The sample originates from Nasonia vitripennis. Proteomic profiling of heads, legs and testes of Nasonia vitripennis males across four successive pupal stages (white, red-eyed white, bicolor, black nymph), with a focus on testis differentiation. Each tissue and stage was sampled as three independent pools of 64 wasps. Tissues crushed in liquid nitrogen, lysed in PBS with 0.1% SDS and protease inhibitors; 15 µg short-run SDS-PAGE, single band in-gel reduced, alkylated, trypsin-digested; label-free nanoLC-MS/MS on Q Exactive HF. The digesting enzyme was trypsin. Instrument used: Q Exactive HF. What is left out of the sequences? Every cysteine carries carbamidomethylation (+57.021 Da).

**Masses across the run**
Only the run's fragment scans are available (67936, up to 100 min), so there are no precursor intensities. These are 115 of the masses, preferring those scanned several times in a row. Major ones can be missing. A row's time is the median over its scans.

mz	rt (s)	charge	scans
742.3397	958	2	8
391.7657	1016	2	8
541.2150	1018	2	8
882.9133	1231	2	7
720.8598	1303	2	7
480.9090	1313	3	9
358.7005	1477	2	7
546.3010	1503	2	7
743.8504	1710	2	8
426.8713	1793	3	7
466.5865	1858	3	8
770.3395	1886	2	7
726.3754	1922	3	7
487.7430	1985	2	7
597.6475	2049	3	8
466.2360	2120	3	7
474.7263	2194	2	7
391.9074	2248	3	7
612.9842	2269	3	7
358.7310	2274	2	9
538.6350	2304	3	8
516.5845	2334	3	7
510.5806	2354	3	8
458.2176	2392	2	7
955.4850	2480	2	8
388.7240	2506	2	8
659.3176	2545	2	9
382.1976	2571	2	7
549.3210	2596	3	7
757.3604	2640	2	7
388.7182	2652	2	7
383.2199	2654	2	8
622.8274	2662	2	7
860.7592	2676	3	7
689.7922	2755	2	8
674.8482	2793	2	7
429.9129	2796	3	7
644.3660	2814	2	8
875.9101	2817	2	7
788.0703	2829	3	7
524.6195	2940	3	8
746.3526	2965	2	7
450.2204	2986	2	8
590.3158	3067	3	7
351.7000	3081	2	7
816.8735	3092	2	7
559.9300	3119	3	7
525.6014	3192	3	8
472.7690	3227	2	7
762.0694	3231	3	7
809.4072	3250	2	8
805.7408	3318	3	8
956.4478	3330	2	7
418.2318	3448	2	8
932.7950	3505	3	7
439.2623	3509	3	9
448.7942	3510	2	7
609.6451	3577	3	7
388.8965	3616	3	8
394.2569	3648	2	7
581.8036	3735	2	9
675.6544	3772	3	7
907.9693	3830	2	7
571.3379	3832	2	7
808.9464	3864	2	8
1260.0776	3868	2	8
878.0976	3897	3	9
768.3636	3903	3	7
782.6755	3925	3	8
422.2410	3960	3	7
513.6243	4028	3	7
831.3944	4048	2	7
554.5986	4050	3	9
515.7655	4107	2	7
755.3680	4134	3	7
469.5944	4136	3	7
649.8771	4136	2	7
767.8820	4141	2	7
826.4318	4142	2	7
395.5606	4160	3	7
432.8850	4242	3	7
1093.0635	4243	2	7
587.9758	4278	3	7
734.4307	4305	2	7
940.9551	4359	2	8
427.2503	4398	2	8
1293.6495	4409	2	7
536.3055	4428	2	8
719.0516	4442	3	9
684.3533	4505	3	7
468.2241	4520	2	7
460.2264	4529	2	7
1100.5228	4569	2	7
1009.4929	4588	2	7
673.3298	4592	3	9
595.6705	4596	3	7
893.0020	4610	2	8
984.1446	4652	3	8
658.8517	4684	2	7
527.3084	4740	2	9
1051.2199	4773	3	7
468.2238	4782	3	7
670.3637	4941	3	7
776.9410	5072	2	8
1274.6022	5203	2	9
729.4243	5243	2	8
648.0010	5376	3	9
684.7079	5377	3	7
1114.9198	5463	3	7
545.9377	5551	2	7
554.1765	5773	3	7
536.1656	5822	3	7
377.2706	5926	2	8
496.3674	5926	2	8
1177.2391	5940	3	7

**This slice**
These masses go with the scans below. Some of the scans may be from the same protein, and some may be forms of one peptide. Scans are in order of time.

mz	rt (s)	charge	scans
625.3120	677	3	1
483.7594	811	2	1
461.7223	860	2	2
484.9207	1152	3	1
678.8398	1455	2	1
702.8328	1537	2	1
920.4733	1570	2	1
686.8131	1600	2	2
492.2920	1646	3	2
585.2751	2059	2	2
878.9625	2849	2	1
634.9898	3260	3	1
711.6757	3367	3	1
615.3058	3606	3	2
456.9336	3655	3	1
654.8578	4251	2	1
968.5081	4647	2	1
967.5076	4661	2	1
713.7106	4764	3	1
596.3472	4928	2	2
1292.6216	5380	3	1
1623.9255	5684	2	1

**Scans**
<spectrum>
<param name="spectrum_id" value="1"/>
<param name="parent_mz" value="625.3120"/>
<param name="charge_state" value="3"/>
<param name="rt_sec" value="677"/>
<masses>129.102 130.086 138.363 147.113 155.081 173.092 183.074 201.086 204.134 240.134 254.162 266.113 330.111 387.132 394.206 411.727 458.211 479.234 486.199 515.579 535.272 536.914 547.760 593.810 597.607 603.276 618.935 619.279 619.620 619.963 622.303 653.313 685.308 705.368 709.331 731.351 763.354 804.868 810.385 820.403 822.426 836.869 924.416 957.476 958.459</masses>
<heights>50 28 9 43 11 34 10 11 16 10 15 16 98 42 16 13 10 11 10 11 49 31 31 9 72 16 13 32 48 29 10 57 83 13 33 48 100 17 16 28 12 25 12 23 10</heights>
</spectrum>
Candidates: {"RPKPIDDQNTSSTTEGK": 0.99}
Matched peaks: 147.113 y1 +K, 204.134 y2 +G, 535.272 y5 +TTE, 622.303 y6 +S, 709.331 y7 +S, 810.385 y8 +T, 924.416 y9 +N, 254.162 b2 +RP, 411.727 b7^2+, 129.102 y1-H2O, 130.086 y1-NH3

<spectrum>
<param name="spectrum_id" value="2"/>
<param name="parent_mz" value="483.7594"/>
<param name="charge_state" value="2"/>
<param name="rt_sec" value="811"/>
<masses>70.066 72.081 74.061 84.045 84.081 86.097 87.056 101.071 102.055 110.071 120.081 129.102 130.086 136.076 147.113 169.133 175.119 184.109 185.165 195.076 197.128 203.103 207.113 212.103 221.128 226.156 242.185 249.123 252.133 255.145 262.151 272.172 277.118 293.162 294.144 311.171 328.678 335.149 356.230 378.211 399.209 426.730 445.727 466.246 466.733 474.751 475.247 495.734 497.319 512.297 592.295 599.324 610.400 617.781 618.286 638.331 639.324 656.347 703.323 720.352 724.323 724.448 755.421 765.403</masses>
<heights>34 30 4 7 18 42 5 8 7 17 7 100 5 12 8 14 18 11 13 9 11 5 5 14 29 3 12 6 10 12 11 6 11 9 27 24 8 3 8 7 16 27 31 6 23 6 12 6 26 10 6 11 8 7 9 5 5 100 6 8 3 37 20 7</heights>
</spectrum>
Candidates: {"NPVGSIHSR": 0.99}
Matched peaks: 175.119 y1 +R, 262.151 y2 +S, 399.209 y3 +H, 512.297 y4 +I, 599.324 y5 +S, 656.347 y6 +G, 328.678 y6^2+, 755.421 y7 +V, 378.211 y7^2+, 212.103 b2 +NP, 311.171 b3 +V, 638.331 y6-H2O, 639.324 y6-NH3, 195.076 b2-NH3, 293.162 b3-H2O, 294.144 b3-NH3, 87.056 a1, 184.109 a2, 474.751 precursor-H2O^2+, 475.247 precursor-NH3^2+, 169.133 int. PV-CO, 197.128 int. PV, 70.066 imm(P), 72.081 imm(V), 86.097 imm(L/I), 110.071 imm(H)
Probably co-isolated: LKNIPRPK [z=2] - 147.113 y1, 242.185 b2, 356.230 b3, 497.319 y4, 610.400 y5, 724.448 y6

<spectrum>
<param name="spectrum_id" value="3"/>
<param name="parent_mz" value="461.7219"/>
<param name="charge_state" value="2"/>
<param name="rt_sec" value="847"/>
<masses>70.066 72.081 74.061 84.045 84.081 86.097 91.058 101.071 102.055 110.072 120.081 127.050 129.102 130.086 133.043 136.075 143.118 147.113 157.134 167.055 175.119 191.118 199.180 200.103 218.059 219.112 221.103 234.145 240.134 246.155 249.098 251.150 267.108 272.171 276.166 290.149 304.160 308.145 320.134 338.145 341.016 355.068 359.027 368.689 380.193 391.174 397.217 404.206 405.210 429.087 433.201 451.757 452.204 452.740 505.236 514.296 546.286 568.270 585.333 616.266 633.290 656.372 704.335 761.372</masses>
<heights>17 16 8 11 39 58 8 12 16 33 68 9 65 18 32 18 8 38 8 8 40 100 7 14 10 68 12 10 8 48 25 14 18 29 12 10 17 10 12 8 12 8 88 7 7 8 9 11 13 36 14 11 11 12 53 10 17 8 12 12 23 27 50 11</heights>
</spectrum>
Candidates: {"AFAQGSDAR": 0.99}
Matched peaks: 175.119 y1 +R, 246.155 y2 +A, 505.236 y5 +GSD, 633.290 y6 +Q, 704.335 y7 +A, 219.112 b2 +AF, 290.149 b3 +A, 616.266 y6-NH3, 308.145 y6-H2O^2+, 191.118 a2, 84.045 imm(Q-NH3), 101.071 imm(Q), 120.081 imm(F)
Probably co-isolated: EHAALEPR [z=2] - 267.108 b2, 272.171 y2, 338.145 b3, 514.296 y4, 585.333 y5, 656.372 y6

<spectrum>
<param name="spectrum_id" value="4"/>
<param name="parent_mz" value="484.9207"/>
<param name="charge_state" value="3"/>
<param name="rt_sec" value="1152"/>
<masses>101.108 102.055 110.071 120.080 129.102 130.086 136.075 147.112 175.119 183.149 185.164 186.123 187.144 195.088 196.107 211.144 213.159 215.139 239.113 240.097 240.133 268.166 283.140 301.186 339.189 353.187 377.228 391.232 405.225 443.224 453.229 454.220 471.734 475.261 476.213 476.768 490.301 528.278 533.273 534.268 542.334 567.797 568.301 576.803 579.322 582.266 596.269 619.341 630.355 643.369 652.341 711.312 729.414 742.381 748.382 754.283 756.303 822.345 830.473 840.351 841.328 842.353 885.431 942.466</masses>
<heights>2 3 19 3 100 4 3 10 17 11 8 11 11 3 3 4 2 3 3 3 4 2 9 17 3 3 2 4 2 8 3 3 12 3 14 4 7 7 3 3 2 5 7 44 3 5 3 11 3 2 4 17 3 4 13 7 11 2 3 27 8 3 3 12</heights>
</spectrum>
Candidates: {"DGKPLGHEETTLR": 0.99}
Matched peaks: 175.119 y1 +R, 490.301 y4 +TTL, 619.341 y5 +E, 748.382 y6 +E, 885.431 y7 +H, 443.224 y7^2+, 942.466 y8 +G, 471.734 y8^2+, 528.278 y9^2+ +L, 576.803 y10^2+ +P, 568.301 b6, 353.187 b7^2+ +H, 186.123 y3-H2O^2+, 567.797 y10-H2O^2+, 283.140 b3-H2O, 268.166 int. PLG, 405.225 int. PLGH, 534.268 int. PLGHE, 101.108 imm(K), 102.055 imm(E), 110.071 imm(H)
Probably co-isolated: KEEEMFR [z=2] - 453.229 y3, 582.266 y4, 711.312 y5, 840.351 y6

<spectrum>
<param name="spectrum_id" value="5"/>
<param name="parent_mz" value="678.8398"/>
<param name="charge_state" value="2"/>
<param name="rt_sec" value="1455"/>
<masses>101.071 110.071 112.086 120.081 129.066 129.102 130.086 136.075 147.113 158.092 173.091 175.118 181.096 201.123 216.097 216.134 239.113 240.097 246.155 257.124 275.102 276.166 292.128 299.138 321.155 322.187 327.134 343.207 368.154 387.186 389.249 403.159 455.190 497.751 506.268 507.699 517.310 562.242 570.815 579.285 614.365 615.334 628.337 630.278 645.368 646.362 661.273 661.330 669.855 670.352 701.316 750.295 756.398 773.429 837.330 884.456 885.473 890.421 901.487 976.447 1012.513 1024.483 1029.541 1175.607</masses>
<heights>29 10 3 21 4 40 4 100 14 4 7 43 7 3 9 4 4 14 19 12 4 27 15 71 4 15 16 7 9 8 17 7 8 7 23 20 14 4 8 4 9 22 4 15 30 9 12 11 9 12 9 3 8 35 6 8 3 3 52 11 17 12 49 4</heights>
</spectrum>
Candidates: {"YYQQQQQLTR isolated at M+1": 0.99}
Matched peaks: 175.118 y1 +R, 276.166 y2 +T, 389.249 y3 +L, 517.310 y4 +Q, 645.368 y5 +Q, 773.429 y6 +Q, 901.487 y7 +Q, 1029.541 y8 +Q, 327.134 b2 +YY, 455.190 b3 +Q, 158.092 y1-NH3, 628.337 y5-NH3, 756.398 y6-NH3, 884.456 y7-NH3, 1012.513 y8-NH3, 506.268 y8-H2O^2+, 299.138 a2, 257.124 int. QQ, 292.128 int. YQ, 101.071 imm(Q), 112.086 imm(R-NH3), 136.075 imm(Y)

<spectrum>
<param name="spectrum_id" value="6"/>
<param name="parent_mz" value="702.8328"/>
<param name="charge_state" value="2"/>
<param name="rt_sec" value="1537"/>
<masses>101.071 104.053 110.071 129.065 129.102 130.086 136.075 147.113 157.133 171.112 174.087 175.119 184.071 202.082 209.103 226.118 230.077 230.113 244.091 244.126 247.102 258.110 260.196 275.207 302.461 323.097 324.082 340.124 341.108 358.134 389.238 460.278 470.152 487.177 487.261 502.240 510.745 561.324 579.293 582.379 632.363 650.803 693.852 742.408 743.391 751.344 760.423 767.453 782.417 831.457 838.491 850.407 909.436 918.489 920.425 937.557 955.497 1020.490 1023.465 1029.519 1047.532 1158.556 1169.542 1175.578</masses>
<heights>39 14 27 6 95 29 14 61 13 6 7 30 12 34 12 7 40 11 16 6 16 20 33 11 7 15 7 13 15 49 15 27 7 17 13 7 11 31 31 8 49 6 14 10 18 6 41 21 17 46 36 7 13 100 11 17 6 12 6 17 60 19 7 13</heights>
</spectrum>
Candidates: {"NDQESAQATAELK": 0.99}
Matched peaks: 147.113 y1 +K, 260.196 y2 +L, 389.238 y3 +E, 460.278 y4 +A, 561.324 y5 +T, 632.363 y6 +A, 760.423 y7 +Q, 831.457 y8 +A, 918.489 y9 +S, 1047.532 y10 +E, 1175.578 y11 +Q, 230.077 b2 +ND, 358.134 b3 +Q, 487.177 b4 +E, 129.102 y1-H2O, 130.086 y1-NH3, 742.408 y7-H2O, 743.391 y7-NH3, 1029.519 y10-H2O, 1158.556 y11-NH3, 579.293 y11-H2O^2+, 340.124 b3-H2O, 341.108 b3-NH3, 470.152 b4-NH3, 202.082 a2, 230.113 int. QE-CO, 244.091 int. DQ, 258.110 int. QE, 101.071 imm(Q)
Probably co-isolated: NSNQVHAVSTMVAGQHGIKK [z=3] - 275.207 y2, 751.344 b7, 767.453 y7, 838.491 y8, 937.557 y9, 1169.542 b11

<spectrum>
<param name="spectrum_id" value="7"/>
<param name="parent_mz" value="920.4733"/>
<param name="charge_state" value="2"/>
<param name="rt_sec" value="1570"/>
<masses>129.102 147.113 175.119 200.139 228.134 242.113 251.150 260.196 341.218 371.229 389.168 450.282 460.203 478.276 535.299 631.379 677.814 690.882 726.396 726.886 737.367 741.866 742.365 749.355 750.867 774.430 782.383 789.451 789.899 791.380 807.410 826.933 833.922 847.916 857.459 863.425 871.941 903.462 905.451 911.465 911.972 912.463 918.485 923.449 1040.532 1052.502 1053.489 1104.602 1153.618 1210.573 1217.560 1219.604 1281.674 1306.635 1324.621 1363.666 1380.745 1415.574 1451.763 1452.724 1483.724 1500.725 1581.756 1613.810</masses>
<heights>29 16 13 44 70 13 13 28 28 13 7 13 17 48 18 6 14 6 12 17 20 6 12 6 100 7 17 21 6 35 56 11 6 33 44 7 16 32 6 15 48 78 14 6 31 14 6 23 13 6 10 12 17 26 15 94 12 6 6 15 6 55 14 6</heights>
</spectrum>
Candidates: {"STAEAVQLHEKEEQLK": 0.99}
Matched peaks: 147.113 y1 +K, 260.196 y2 +L, 774.430 y6, 903.462 y7 +E, 1040.532 y8 +H, 1153.618 y9 +L, 1281.674 y10 +Q, 1380.745 y11 +V, 690.882 y11^2+, 1451.763 y12 +A, 726.396 y12^2+, 389.168 b4, 460.203 b5 +A, 129.102 y1-H2O, 371.229 y3-NH3, 242.113 b3-H2O, 1306.635 b12-NH3, 911.465 precursor-H2O^2+, 911.972 precursor-NH3^2+
Probably co-isolated: NIIHGSDSVESANKEIK [z=2] - 228.134 b2, 341.218 b3, 478.276 b4, 535.299 b5, 631.379 y5, 918.485 y8, 923.449 b9, 1052.502 b10, 1210.573 b12, 1363.666 y13, 1500.725 y14, 1581.756 b15, 1613.810 y15

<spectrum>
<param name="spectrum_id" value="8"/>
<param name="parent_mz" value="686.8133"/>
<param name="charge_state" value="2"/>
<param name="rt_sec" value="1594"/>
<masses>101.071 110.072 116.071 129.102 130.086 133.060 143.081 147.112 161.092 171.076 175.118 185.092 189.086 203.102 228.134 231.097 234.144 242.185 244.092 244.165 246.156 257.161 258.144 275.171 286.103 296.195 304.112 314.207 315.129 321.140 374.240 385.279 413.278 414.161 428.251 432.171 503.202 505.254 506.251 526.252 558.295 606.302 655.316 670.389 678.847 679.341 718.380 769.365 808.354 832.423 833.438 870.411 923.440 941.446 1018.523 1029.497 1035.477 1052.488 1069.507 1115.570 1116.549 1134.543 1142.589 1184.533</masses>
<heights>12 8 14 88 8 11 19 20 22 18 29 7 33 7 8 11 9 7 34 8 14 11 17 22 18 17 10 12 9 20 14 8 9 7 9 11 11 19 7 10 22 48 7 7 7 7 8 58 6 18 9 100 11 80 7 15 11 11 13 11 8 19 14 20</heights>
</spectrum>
Candidates: {"STDQATYTCVAR": 0.99}
Matched peaks: 175.118 y1 +R, 246.156 y2 +A, 505.254 y4 +CV, 606.302 y5 +T, 769.365 y6 +Y, 870.411 y7 +T, 941.446 y8 +A, 1069.507 y9 +Q, 1184.533 y10 +D, 189.086 b2 +ST, 304.112 b3 +D, 432.171 b4 +Q, 923.440 y8-H2O, 1052.488 y9-NH3, 526.252 y9-H2O^2+, 171.076 b2-H2O, 286.103 b3-H2O, 414.161 b4-H2O, 161.092 a2, 244.092 int. DQ, 315.129 int. DQA, 101.071 imm(Q)

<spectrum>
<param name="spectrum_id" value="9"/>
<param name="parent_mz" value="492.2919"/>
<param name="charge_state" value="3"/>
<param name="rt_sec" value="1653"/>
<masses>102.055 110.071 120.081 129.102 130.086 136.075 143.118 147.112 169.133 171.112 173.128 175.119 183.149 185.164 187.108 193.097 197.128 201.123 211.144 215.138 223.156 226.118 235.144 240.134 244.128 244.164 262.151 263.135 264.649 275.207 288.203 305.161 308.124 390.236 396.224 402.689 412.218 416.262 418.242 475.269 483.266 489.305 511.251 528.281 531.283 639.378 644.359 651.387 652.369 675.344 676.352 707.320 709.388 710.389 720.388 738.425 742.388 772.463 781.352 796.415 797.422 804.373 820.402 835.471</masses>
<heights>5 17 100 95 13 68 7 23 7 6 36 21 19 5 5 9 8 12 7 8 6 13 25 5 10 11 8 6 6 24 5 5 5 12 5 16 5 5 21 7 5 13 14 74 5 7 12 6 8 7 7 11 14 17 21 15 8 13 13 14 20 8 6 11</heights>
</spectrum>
Candidates: {"VKPVSQPPLPQQR isolated at M+1": 0.60}
Matched peaks: 175.119 y1 +R, 528.281 y4 +PQQ, 264.649 y4^2+, 738.425 y6 +PL, 835.471 y7 +P, 418.242 y7^2+, 639.378 b6, 211.144 b2-NH3

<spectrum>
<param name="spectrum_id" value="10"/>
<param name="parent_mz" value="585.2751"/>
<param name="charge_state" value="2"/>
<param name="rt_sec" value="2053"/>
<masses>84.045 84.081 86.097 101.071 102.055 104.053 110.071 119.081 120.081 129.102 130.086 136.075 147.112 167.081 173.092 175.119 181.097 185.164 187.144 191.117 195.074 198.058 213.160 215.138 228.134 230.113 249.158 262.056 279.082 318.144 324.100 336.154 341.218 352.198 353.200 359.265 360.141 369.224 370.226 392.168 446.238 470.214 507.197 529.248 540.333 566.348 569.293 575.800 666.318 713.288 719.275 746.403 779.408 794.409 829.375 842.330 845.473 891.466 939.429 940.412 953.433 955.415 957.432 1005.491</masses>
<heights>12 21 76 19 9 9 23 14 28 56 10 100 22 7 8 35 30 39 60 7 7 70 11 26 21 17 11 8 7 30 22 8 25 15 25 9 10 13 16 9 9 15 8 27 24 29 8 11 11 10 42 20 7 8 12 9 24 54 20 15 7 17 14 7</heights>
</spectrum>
Candidates: {"TIIEYCENK": 0.60}
Matched peaks: 147.112 y1 +K, 713.288 y5, 842.330 y6 +E, 955.415 y7 +I, 215.138 b2 +TI, 129.102 y1-H2O, 130.086 y1-NH3, 187.144 a2, 84.045 imm(E-H2O), 84.081 imm(K-NH3), 86.097 imm(L/I), 102.055 imm(E), 136.075 imm(Y)
Probably co-isolated: ATYLPDDCGR [z=2] - 173.092 b2, 175.119 y1, 336.154 b3, 392.168 y3, 507.197 y4, 719.275 y6

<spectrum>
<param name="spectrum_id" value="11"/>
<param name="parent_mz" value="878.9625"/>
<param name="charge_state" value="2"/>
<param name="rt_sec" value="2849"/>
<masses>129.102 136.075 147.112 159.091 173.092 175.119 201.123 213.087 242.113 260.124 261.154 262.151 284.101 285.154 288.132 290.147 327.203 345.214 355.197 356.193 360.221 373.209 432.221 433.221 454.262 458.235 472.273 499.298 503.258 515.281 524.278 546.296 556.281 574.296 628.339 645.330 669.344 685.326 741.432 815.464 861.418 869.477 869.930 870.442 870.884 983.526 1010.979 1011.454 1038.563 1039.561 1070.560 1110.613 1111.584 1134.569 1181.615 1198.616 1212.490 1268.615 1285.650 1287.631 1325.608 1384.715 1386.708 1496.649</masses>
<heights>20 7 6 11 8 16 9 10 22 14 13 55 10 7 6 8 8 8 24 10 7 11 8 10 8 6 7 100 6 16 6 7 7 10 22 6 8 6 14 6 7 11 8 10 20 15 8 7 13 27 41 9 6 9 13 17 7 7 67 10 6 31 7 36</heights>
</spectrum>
Candidates: {"TASIVSQSNQLEPGAVR": 0.99}
Matched peaks: 175.119 y1 +R, 499.298 y5, 628.339 y6 +E, 741.432 y7 +L, 869.477 y8 +Q, 983.526 y9 +N, 1070.560 y10 +S, 1198.616 y11 +Q, 1285.650 y12 +S, 1384.715 y13 +V, 173.092 b2 +TA, 260.124 b3 +S, 373.209 b4 +I, 472.273 b5 +V, 1268.615 y12-NH3, 242.113 b3-H2O, 355.197 b4-H2O, 454.262 b5-H2O, 1111.584 b11-H2O, 345.214 a4, 870.442 precursor-NH3^2+, 201.123 int. SI, 356.193 int. NQL
Probably co-isolated: FAAAAAAAAPAAAAAAPAAEK [z=2] - 147.112 y1, 290.147 b3, 432.221 b5, 503.258 b6, 515.281 y5, 574.296 b7, 645.330 b8, 1038.563 y12

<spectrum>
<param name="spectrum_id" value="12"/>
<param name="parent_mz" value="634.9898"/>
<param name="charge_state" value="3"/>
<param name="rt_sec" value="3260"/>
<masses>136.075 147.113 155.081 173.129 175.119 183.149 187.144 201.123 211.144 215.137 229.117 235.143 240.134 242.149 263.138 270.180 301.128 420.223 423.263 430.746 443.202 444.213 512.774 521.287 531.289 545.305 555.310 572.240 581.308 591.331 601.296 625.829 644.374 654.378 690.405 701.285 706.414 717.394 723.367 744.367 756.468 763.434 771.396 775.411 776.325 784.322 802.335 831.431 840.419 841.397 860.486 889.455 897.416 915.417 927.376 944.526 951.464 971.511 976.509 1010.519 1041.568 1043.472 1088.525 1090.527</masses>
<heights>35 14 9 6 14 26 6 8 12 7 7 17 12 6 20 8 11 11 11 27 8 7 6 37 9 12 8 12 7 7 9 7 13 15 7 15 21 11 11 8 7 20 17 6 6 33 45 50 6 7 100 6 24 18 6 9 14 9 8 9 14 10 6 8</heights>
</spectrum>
Candidates: {"SAFHEETLQPGPSVYLK": 0.99}
Matched peaks: 147.113 y1 +K, 423.263 y3 +YL, 706.414 y6 +PSV, 763.434 y7 +G, 860.486 y8 +P, 430.746 y8^2+, 443.202 b4, 572.240 b5 +E, 701.285 b6 +E, 802.335 b7 +T, 915.417 b8 +L, 1043.472 b9 +Q, 971.511 y9-NH3, 784.322 b7-H2O, 897.416 b8-H2O, 155.081 int. PG, 187.144 int. TL-CO, 215.137 int. TL, 235.143 int. VY-CO, 242.149 int. LQ, 263.138 int. VY, 601.296 int. PGPSVY, 136.075 imm(Y)

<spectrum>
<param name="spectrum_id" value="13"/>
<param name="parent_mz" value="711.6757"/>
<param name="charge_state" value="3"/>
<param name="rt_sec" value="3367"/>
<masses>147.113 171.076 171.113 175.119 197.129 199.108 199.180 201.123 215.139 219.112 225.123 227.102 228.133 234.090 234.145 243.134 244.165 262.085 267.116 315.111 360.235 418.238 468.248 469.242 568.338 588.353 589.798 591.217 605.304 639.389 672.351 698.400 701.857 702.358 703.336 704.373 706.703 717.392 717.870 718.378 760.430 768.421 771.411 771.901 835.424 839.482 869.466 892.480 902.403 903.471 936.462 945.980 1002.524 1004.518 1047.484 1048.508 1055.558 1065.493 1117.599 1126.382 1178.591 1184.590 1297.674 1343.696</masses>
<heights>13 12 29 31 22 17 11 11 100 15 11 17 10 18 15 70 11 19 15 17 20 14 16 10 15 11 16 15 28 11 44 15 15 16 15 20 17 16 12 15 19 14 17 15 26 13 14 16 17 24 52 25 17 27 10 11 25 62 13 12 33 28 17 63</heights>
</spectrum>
Candidates: {"CTASGNPTPEITWELDGKR isolated at M+1": 0.90, "CTASGN[Deamidated]PTPEITWELDGKR": 0.05}
Matched peaks for the first candidate: 175.119 y1 +R, 360.235 y3 +GK, 588.353 y5 +LD, 717.392 y6 +E, 903.471 y7 +W, 1004.518 y8 +T, 1117.599 y9 +I, 1343.696 y11 +PE, 672.351 y11^2+, 771.411 y13^2+ +PT, 262.085 b2 +CT, 591.217 b6, 315.111 b3-H2O, 234.090 a2

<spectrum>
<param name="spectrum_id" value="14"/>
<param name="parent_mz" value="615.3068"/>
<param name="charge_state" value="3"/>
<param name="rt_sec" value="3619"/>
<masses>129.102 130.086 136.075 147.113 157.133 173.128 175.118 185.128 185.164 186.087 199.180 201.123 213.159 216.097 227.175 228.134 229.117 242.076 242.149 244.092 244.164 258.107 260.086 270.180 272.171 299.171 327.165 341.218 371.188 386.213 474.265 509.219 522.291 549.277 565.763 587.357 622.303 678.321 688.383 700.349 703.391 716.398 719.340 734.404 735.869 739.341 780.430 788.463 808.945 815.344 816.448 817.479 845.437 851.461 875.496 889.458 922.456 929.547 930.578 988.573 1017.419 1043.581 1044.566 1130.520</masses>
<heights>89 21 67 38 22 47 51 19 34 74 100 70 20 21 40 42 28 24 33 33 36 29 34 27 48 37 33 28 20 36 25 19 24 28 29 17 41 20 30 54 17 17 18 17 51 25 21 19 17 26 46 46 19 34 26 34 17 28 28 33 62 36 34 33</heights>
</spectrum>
Candidates: {"GDSLAGVLISDHEYPNR isolated at M+1": 0.99}
Matched peaks: 175.118 y1 +R, 386.213 y3 +PN, 549.277 y4 +Y, 678.321 y5 +E, 509.219 y8^2+ +SDH, 1130.520 y9 +I, 565.763 y9^2+, 622.303 y10^2+ +L, 700.349 y12^2+ +GV, 735.869 y13^2+ +A, 260.086 b3 +GDS, 242.076 b3-H2O, 228.134 int. AGV, 242.149 int. LAG, 270.180 int. GVL, 341.218 int. LAGV, 136.075 imm(Y)

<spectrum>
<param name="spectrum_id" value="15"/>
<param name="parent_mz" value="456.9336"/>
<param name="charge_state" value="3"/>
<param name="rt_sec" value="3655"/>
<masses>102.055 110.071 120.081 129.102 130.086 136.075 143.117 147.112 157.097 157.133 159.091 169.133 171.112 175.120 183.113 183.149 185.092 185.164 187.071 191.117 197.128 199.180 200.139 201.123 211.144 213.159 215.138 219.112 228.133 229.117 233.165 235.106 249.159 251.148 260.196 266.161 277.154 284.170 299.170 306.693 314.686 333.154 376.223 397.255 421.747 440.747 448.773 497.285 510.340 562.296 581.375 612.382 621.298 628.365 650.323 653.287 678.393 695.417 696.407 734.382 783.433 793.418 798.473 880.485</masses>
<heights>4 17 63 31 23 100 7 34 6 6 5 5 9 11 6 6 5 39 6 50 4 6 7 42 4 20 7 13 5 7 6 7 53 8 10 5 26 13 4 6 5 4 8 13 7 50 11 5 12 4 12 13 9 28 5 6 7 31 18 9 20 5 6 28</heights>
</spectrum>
Candidates: {"YLVLPSGELHIK": 0.99}
Matched peaks: 147.112 y1 +K, 260.196 y2 +I, 397.255 y3 +H, 510.340 y4 +L, 696.407 y6 +GE, 783.433 y7 +S, 880.485 y8 +P, 440.747 y8^2+, 497.285 y9^2+ +L, 277.154 b2 +YL, 376.223 b3 +V, 129.102 y1-H2O, 130.086 y1-NH3, 678.393 y6-H2O, 249.159 a2, 157.097 int. PS-CO, 183.149 int. LP-CO, 185.092 int. PS, 185.164 int. LV-CO, 187.071 int. GE, 211.144 int. LP, 213.159 int. LV, 251.148 int. LH, 621.298 int. PSGELH, 102.055 imm(E), 110.071 imm(H), 136.075 imm(Y)

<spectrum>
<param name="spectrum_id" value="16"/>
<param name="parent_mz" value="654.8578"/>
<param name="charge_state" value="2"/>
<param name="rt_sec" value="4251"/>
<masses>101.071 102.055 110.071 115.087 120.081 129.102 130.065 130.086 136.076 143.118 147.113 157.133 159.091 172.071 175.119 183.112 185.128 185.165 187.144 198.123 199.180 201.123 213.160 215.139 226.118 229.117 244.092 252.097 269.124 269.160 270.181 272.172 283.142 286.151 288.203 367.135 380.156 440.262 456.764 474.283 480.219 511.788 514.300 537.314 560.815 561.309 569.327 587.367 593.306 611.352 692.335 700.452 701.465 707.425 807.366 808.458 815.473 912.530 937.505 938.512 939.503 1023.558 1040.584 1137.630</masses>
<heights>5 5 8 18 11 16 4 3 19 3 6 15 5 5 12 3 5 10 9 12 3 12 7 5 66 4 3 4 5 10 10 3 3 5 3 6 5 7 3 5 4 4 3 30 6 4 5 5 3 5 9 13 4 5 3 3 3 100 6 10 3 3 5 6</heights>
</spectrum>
Candidates: {"GNPQPDIIWIR": 0.99}
Matched peaks: 175.119 y1 +R, 288.203 y2 +I, 474.283 y3 +W, 587.367 y4 +I, 700.452 y5 +I, 815.473 y6 +D, 912.530 y7 +P, 456.764 y7^2+, 1040.584 y8 +Q, 1137.630 y9 +P, 569.327 y9^2+, 172.071 b2 +GN, 269.124 b3 +P, 1023.558 y8-NH3, 511.788 y8-H2O^2+, 560.815 y9-NH3^2+, 252.097 b3-NH3, 380.156 b4-NH3, 101.071 imm(Q), 159.091 imm(W)

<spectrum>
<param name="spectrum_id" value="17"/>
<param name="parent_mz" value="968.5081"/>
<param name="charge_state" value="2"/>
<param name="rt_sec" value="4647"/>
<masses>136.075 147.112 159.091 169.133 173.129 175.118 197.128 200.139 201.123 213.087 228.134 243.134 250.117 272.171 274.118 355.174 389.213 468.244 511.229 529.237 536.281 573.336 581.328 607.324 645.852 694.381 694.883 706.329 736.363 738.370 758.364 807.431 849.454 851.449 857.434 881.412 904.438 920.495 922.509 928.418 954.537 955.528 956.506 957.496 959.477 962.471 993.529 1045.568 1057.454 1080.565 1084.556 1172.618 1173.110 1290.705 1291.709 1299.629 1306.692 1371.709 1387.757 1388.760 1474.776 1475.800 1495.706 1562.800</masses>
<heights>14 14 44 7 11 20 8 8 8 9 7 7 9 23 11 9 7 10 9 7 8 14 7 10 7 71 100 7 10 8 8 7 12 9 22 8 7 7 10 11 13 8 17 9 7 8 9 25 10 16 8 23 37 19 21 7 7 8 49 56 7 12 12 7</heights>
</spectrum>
Candidates: {"VSWSSPPLSAANGVITGYK isolated at M+2": 0.99}
Matched peaks: 147.112 y1 +K, 468.244 y4 +TGY, 581.328 y5 +I, 851.449 y8 +NGV, 993.529 y10 +AA, 1080.565 y11 +S, 1290.705 y13 +PL, 645.852 y13^2+, 1387.757 y14 +P, 694.381 y14^2+, 1474.776 y15 +S, 355.174 b3-H2O, 529.237 b5-H2O, 136.075 imm(Y), 159.091 imm(W), 694.883 y14^2+ isotope, 1291.709 y13 isotope, 1388.760 y14 isotope

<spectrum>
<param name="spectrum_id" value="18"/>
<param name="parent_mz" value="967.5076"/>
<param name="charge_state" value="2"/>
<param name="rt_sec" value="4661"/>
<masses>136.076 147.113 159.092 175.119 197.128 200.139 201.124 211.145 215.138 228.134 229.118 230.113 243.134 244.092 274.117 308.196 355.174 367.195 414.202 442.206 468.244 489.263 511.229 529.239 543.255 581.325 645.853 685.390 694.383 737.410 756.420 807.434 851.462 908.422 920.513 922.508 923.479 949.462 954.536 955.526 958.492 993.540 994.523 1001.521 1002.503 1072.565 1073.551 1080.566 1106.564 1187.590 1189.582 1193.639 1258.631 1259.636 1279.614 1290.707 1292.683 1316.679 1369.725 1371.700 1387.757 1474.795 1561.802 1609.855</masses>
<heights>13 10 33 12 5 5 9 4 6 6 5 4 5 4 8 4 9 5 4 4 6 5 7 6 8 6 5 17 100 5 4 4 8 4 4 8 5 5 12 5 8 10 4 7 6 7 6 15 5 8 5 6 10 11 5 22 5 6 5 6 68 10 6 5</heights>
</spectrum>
Candidates: {"VSWSSPPLSAANGVITGYK": 0.99}
Matched peaks: 147.113 y1 +K, 367.195 y3 +GY, 468.244 y4 +T, 581.325 y5 +I, 737.410 y7 +GV, 851.462 y8 +N, 922.508 y9 +A, 993.540 y10 +A, 1080.566 y11 +S, 1193.639 y12 +L, 1290.707 y13 +P, 645.853 y13^2+, 1387.757 y14 +P, 694.383 y14^2+, 1474.795 y15 +S, 1561.802 y16 +S, 1369.725 y14-H2O, 685.390 y14-H2O^2+, 355.174 b3-H2O, 442.206 b4-H2O, 529.239 b5-H2O, 923.479 b9-H2O, 958.492 precursor-H2O^2+, 197.128 int. IT-H2O, 201.124 int. LS, 211.145 int. PL, 215.138 int. IT, 230.113 int. SAA, 274.117 int. SW, 308.196 int. PPL, 136.076 imm(Y), 159.092 imm(W)

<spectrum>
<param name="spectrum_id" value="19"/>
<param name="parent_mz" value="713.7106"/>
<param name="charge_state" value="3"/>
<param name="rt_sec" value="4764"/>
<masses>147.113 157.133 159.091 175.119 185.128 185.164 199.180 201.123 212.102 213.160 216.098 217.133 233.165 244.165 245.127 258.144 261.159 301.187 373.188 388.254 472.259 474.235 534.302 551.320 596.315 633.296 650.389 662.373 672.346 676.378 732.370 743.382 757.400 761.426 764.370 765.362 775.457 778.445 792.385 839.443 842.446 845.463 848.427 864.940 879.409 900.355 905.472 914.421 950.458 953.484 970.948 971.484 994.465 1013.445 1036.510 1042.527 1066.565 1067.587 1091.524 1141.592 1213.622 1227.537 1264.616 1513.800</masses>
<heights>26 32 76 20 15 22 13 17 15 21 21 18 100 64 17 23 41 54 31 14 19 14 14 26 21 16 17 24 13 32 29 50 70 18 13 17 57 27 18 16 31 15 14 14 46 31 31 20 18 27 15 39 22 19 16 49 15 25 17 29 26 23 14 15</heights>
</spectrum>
Candidates: {"YTIREEIMGNGVLSDLSIK isolated at M+1": 0.45, "YTIREEIMGN[Deamidated]GVLSDLSIK": 0.40}
Matched peaks for the first candidate: 147.113 y1 +K, 662.373 y6, 775.457 y7 +L, 534.302 b4, 792.385 b6 +EE, 905.472 b7 +I, 1036.510 b8 +M

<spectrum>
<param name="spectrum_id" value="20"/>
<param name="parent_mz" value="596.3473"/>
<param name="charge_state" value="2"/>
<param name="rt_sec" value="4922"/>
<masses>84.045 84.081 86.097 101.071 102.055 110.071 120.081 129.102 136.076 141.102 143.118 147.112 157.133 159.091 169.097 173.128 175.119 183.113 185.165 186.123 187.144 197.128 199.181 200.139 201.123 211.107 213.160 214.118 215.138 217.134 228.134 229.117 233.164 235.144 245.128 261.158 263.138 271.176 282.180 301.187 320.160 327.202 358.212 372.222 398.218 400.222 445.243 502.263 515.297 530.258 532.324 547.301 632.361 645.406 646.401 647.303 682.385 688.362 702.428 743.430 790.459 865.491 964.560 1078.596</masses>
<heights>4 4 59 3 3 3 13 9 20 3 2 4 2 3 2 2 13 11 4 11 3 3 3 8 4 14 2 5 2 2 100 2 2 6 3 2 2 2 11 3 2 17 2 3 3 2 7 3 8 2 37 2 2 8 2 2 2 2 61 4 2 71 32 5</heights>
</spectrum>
Candidates: {"LNVYGLPFIR": 0.99}
Matched peaks: 175.119 y1 +R, 532.324 y4 +PFI, 645.406 y5 +L, 702.428 y6 +G, 865.491 y7 +Y, 964.560 y8 +V, 1078.596 y9 +N, 228.134 b2 +LN, 327.202 b3 +V, 271.176 y2-NH3, 515.297 y4-NH3, 211.107 b2-NH3, 530.258 b5-NH3, 200.139 a2, 186.123 int. NV-CO, 214.118 int. NV, 217.134 int. PF-CO, 233.164 int. FI-CO, 235.144 int. VY-CO, 245.128 int. PF, 261.158 int. FI, 263.138 int. VY, 320.160 int. VYG, 358.212 int. LPF, 86.097 imm(L/I), 120.081 imm(F), 136.076 imm(Y)

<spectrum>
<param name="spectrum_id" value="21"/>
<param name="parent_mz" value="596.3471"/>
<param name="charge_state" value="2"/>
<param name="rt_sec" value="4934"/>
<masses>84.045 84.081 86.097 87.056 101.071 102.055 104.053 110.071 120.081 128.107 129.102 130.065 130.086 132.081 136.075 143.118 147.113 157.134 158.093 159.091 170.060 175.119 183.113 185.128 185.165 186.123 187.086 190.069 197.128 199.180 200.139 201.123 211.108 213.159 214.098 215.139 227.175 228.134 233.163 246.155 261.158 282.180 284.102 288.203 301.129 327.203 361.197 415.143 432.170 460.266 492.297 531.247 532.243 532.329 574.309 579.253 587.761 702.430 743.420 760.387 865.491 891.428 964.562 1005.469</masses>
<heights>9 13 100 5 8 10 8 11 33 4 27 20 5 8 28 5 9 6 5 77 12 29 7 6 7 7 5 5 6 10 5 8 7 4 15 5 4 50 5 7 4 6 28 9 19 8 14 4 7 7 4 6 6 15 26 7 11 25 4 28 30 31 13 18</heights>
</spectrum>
The same precursor as scan 20 and at about the same time. Recurring here: that scan's b2, b3, y1, y4, y6, y7 and y8.
Candidates: {"LNVYGLPFIR": 0.99}
Matched peaks: 175.119 y1 +R, 288.203 y2 +I, 532.329 y4 +PF, 702.430 y6 +GL, 865.491 y7 +Y, 964.562 y8 +V, 228.134 b2 +LN, 327.203 b3 +V, 158.093 y1-NH3, 211.108 b2-NH3, 200.139 a2, 86.097 imm(L/I), 87.056 imm(N), 120.081 imm(F), 136.075 imm(Y)

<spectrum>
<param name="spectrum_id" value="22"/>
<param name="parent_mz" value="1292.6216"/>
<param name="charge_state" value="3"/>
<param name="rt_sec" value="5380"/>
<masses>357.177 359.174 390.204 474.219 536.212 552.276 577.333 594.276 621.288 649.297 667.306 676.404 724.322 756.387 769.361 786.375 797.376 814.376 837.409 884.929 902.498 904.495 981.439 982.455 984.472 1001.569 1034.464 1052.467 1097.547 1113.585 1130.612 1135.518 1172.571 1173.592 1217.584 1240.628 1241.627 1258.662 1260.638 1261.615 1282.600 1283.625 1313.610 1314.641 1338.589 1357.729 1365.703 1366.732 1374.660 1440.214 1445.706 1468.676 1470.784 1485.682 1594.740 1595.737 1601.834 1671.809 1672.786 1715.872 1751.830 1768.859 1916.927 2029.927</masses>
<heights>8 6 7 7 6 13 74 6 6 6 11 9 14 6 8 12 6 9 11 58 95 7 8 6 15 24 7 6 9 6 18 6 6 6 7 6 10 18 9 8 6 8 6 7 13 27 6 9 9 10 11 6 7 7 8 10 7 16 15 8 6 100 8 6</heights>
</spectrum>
Candidates: {"SDSALFTCVATNAFGSDDTSINMIVQEVPEVPYGLK": 0.90}
Matched peaks: 577.333 y5, 676.404 y6 +V, 902.498 y8 +PE, 1001.569 y9 +V, 1130.612 y10 +E, 1258.662 y11 +Q, 1357.729 y12 +V, 1601.834 y14 +MI, 1715.872 y15 +N, 474.219 b5, 621.288 b6 +F, 981.439 b9 +TCV, 1052.467 b10 +A, 1338.589 b13 +TNA, 1485.682 b14 +F, 1113.585 y10-NH3, 1241.627 y11-NH3, 1260.638 y23-H2O^2+, 1034.464 b10-H2O, 1135.518 b11-H2O, 357.177 int. VQE, 359.174 int. INM

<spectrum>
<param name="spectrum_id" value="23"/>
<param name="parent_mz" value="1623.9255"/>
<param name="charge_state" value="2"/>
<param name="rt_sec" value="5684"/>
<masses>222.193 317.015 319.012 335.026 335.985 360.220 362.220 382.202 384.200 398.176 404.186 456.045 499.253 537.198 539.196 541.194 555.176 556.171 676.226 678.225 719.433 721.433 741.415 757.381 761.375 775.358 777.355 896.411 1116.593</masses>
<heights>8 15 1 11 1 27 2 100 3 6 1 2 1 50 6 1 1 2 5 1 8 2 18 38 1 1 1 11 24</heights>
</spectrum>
Candidates: no reliable match

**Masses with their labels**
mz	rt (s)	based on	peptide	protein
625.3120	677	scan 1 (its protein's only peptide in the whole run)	RPKPIDDQNTSSTTEGK	Transcription initiation factor TFIID subunit 2 (A0A7M7J0U9) (rests on one peptide)
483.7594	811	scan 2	NPVGSIHSR	Down syndrome cell adhesion molecule-like protein Dscam2 (A0A7M7QEL2)
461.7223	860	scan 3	AFAQGSDAR	Down syndrome cell adhesion molecule-like protein Dscam2 (A0A7M7QEL2)
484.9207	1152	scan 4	DGKPLGHEETTLR	Down syndrome cell adhesion molecule-like protein Dscam2 (A0A7M7QEL2)
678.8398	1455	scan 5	YYQQQQQLTR isolated at M+1	Sec16 Sec23-binding domain-containing protein (A0A7M7Q1P8)
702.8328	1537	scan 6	NDQESAQATAELK	Down syndrome cell adhesion molecule-like protein Dscam2 (A0A7M7QEL2)
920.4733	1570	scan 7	STAEAVQLHEKEEQLK	Sec16 Sec23-binding domain-containing protein (A0A7M7Q1P8)
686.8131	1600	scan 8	STDQATYTCVAR	Down syndrome cell adhesion molecule-like protein Dscam2 (A0A7M7QEL2)
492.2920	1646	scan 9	VKPVSQPPLPQQR isolated at M+1 (uncertain)	Sec16 Sec23-binding domain-containing protein (A0A7M7Q1P8), if the peptide is right
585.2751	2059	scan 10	TIIEYCENK (uncertain)	Sec16 Sec23-binding domain-containing protein (A0A7M7Q1P8), if the peptide is right
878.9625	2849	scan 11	TASIVSQSNQLEPGAVR	Sec16 Sec23-binding domain-containing protein (A0A7M7Q1P8)
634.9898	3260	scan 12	SAFHEETLQPGPSVYLK	Down syndrome cell adhesion molecule-like protein Dscam2 (A0A7M7QEL2)
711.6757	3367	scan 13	CTASGNPTPEITWELDGKR isolated at M+1	Down syndrome cell adhesion molecule-like protein Dscam2 (A0A7M7QEL2)
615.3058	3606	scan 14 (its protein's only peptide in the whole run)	GDSLAGVLISDHEYPNR isolated at M+1	Uncharacterized protein (A0A7M7PWH3) (rests on one peptide)
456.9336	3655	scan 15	YLVLPSGELHIK	Down syndrome cell adhesion molecule-like protein Dscam2 (A0A7M7QEL2)
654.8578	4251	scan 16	GNPQPDIIWIR	Down syndrome cell adhesion molecule-like protein Dscam2 (A0A7M7QEL2)
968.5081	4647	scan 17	VSWSSPPLSAANGVITGYK isolated at M+2	Down syndrome cell adhesion molecule-like protein Dscam2 (A0A7M7QEL2)
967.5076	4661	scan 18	VSWSSPPLSAANGVITGYK	Down syndrome cell adhesion molecule-like protein Dscam2 (A0A7M7QEL2)
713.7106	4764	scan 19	YTIREEIMGNGVLSDLSIK isolated at M+1 (uncertain)	Down syndrome cell adhesion molecule-like protein Dscam2 (A0A7M7QEL2)
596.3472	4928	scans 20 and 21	LNVYGLPFIR	Down syndrome cell adhesion molecule-like protein Dscam2 (A0A7M7QEL2)
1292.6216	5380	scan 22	SDSALFTCVATNAFGSDDTSINMIVQEVPEVPYGLK	Down syndrome cell adhesion molecule-like protein Dscam2 (A0A7M7QEL2)
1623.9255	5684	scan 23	not assigned	-

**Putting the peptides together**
- Scans 2, 3, 4, 6, 8, 12, 13, 15, 16, 17, 18, 19, 20, 21 and 22: 13 peptides of Down syndrome cell adhesion molecule-like protein Dscam2 (A0A7M7QEL2). These scans cover residues 63-73, 119-127, 195-206, 384-396, 414-426, 438-473, 526-535, 593-604, 731-739, 867-885, 890-925 and 1143-1161 of its 2017 residues.
- Scans 5, 7 and 11: 3 peptides of Sec16 Sec23-binding domain-containing protein (A0A7M7Q1P8). These scans cover residues 949-965, 1340-1349 and 1595-1610 of its 2395 residues. Scans 9 and 10 may belong here too.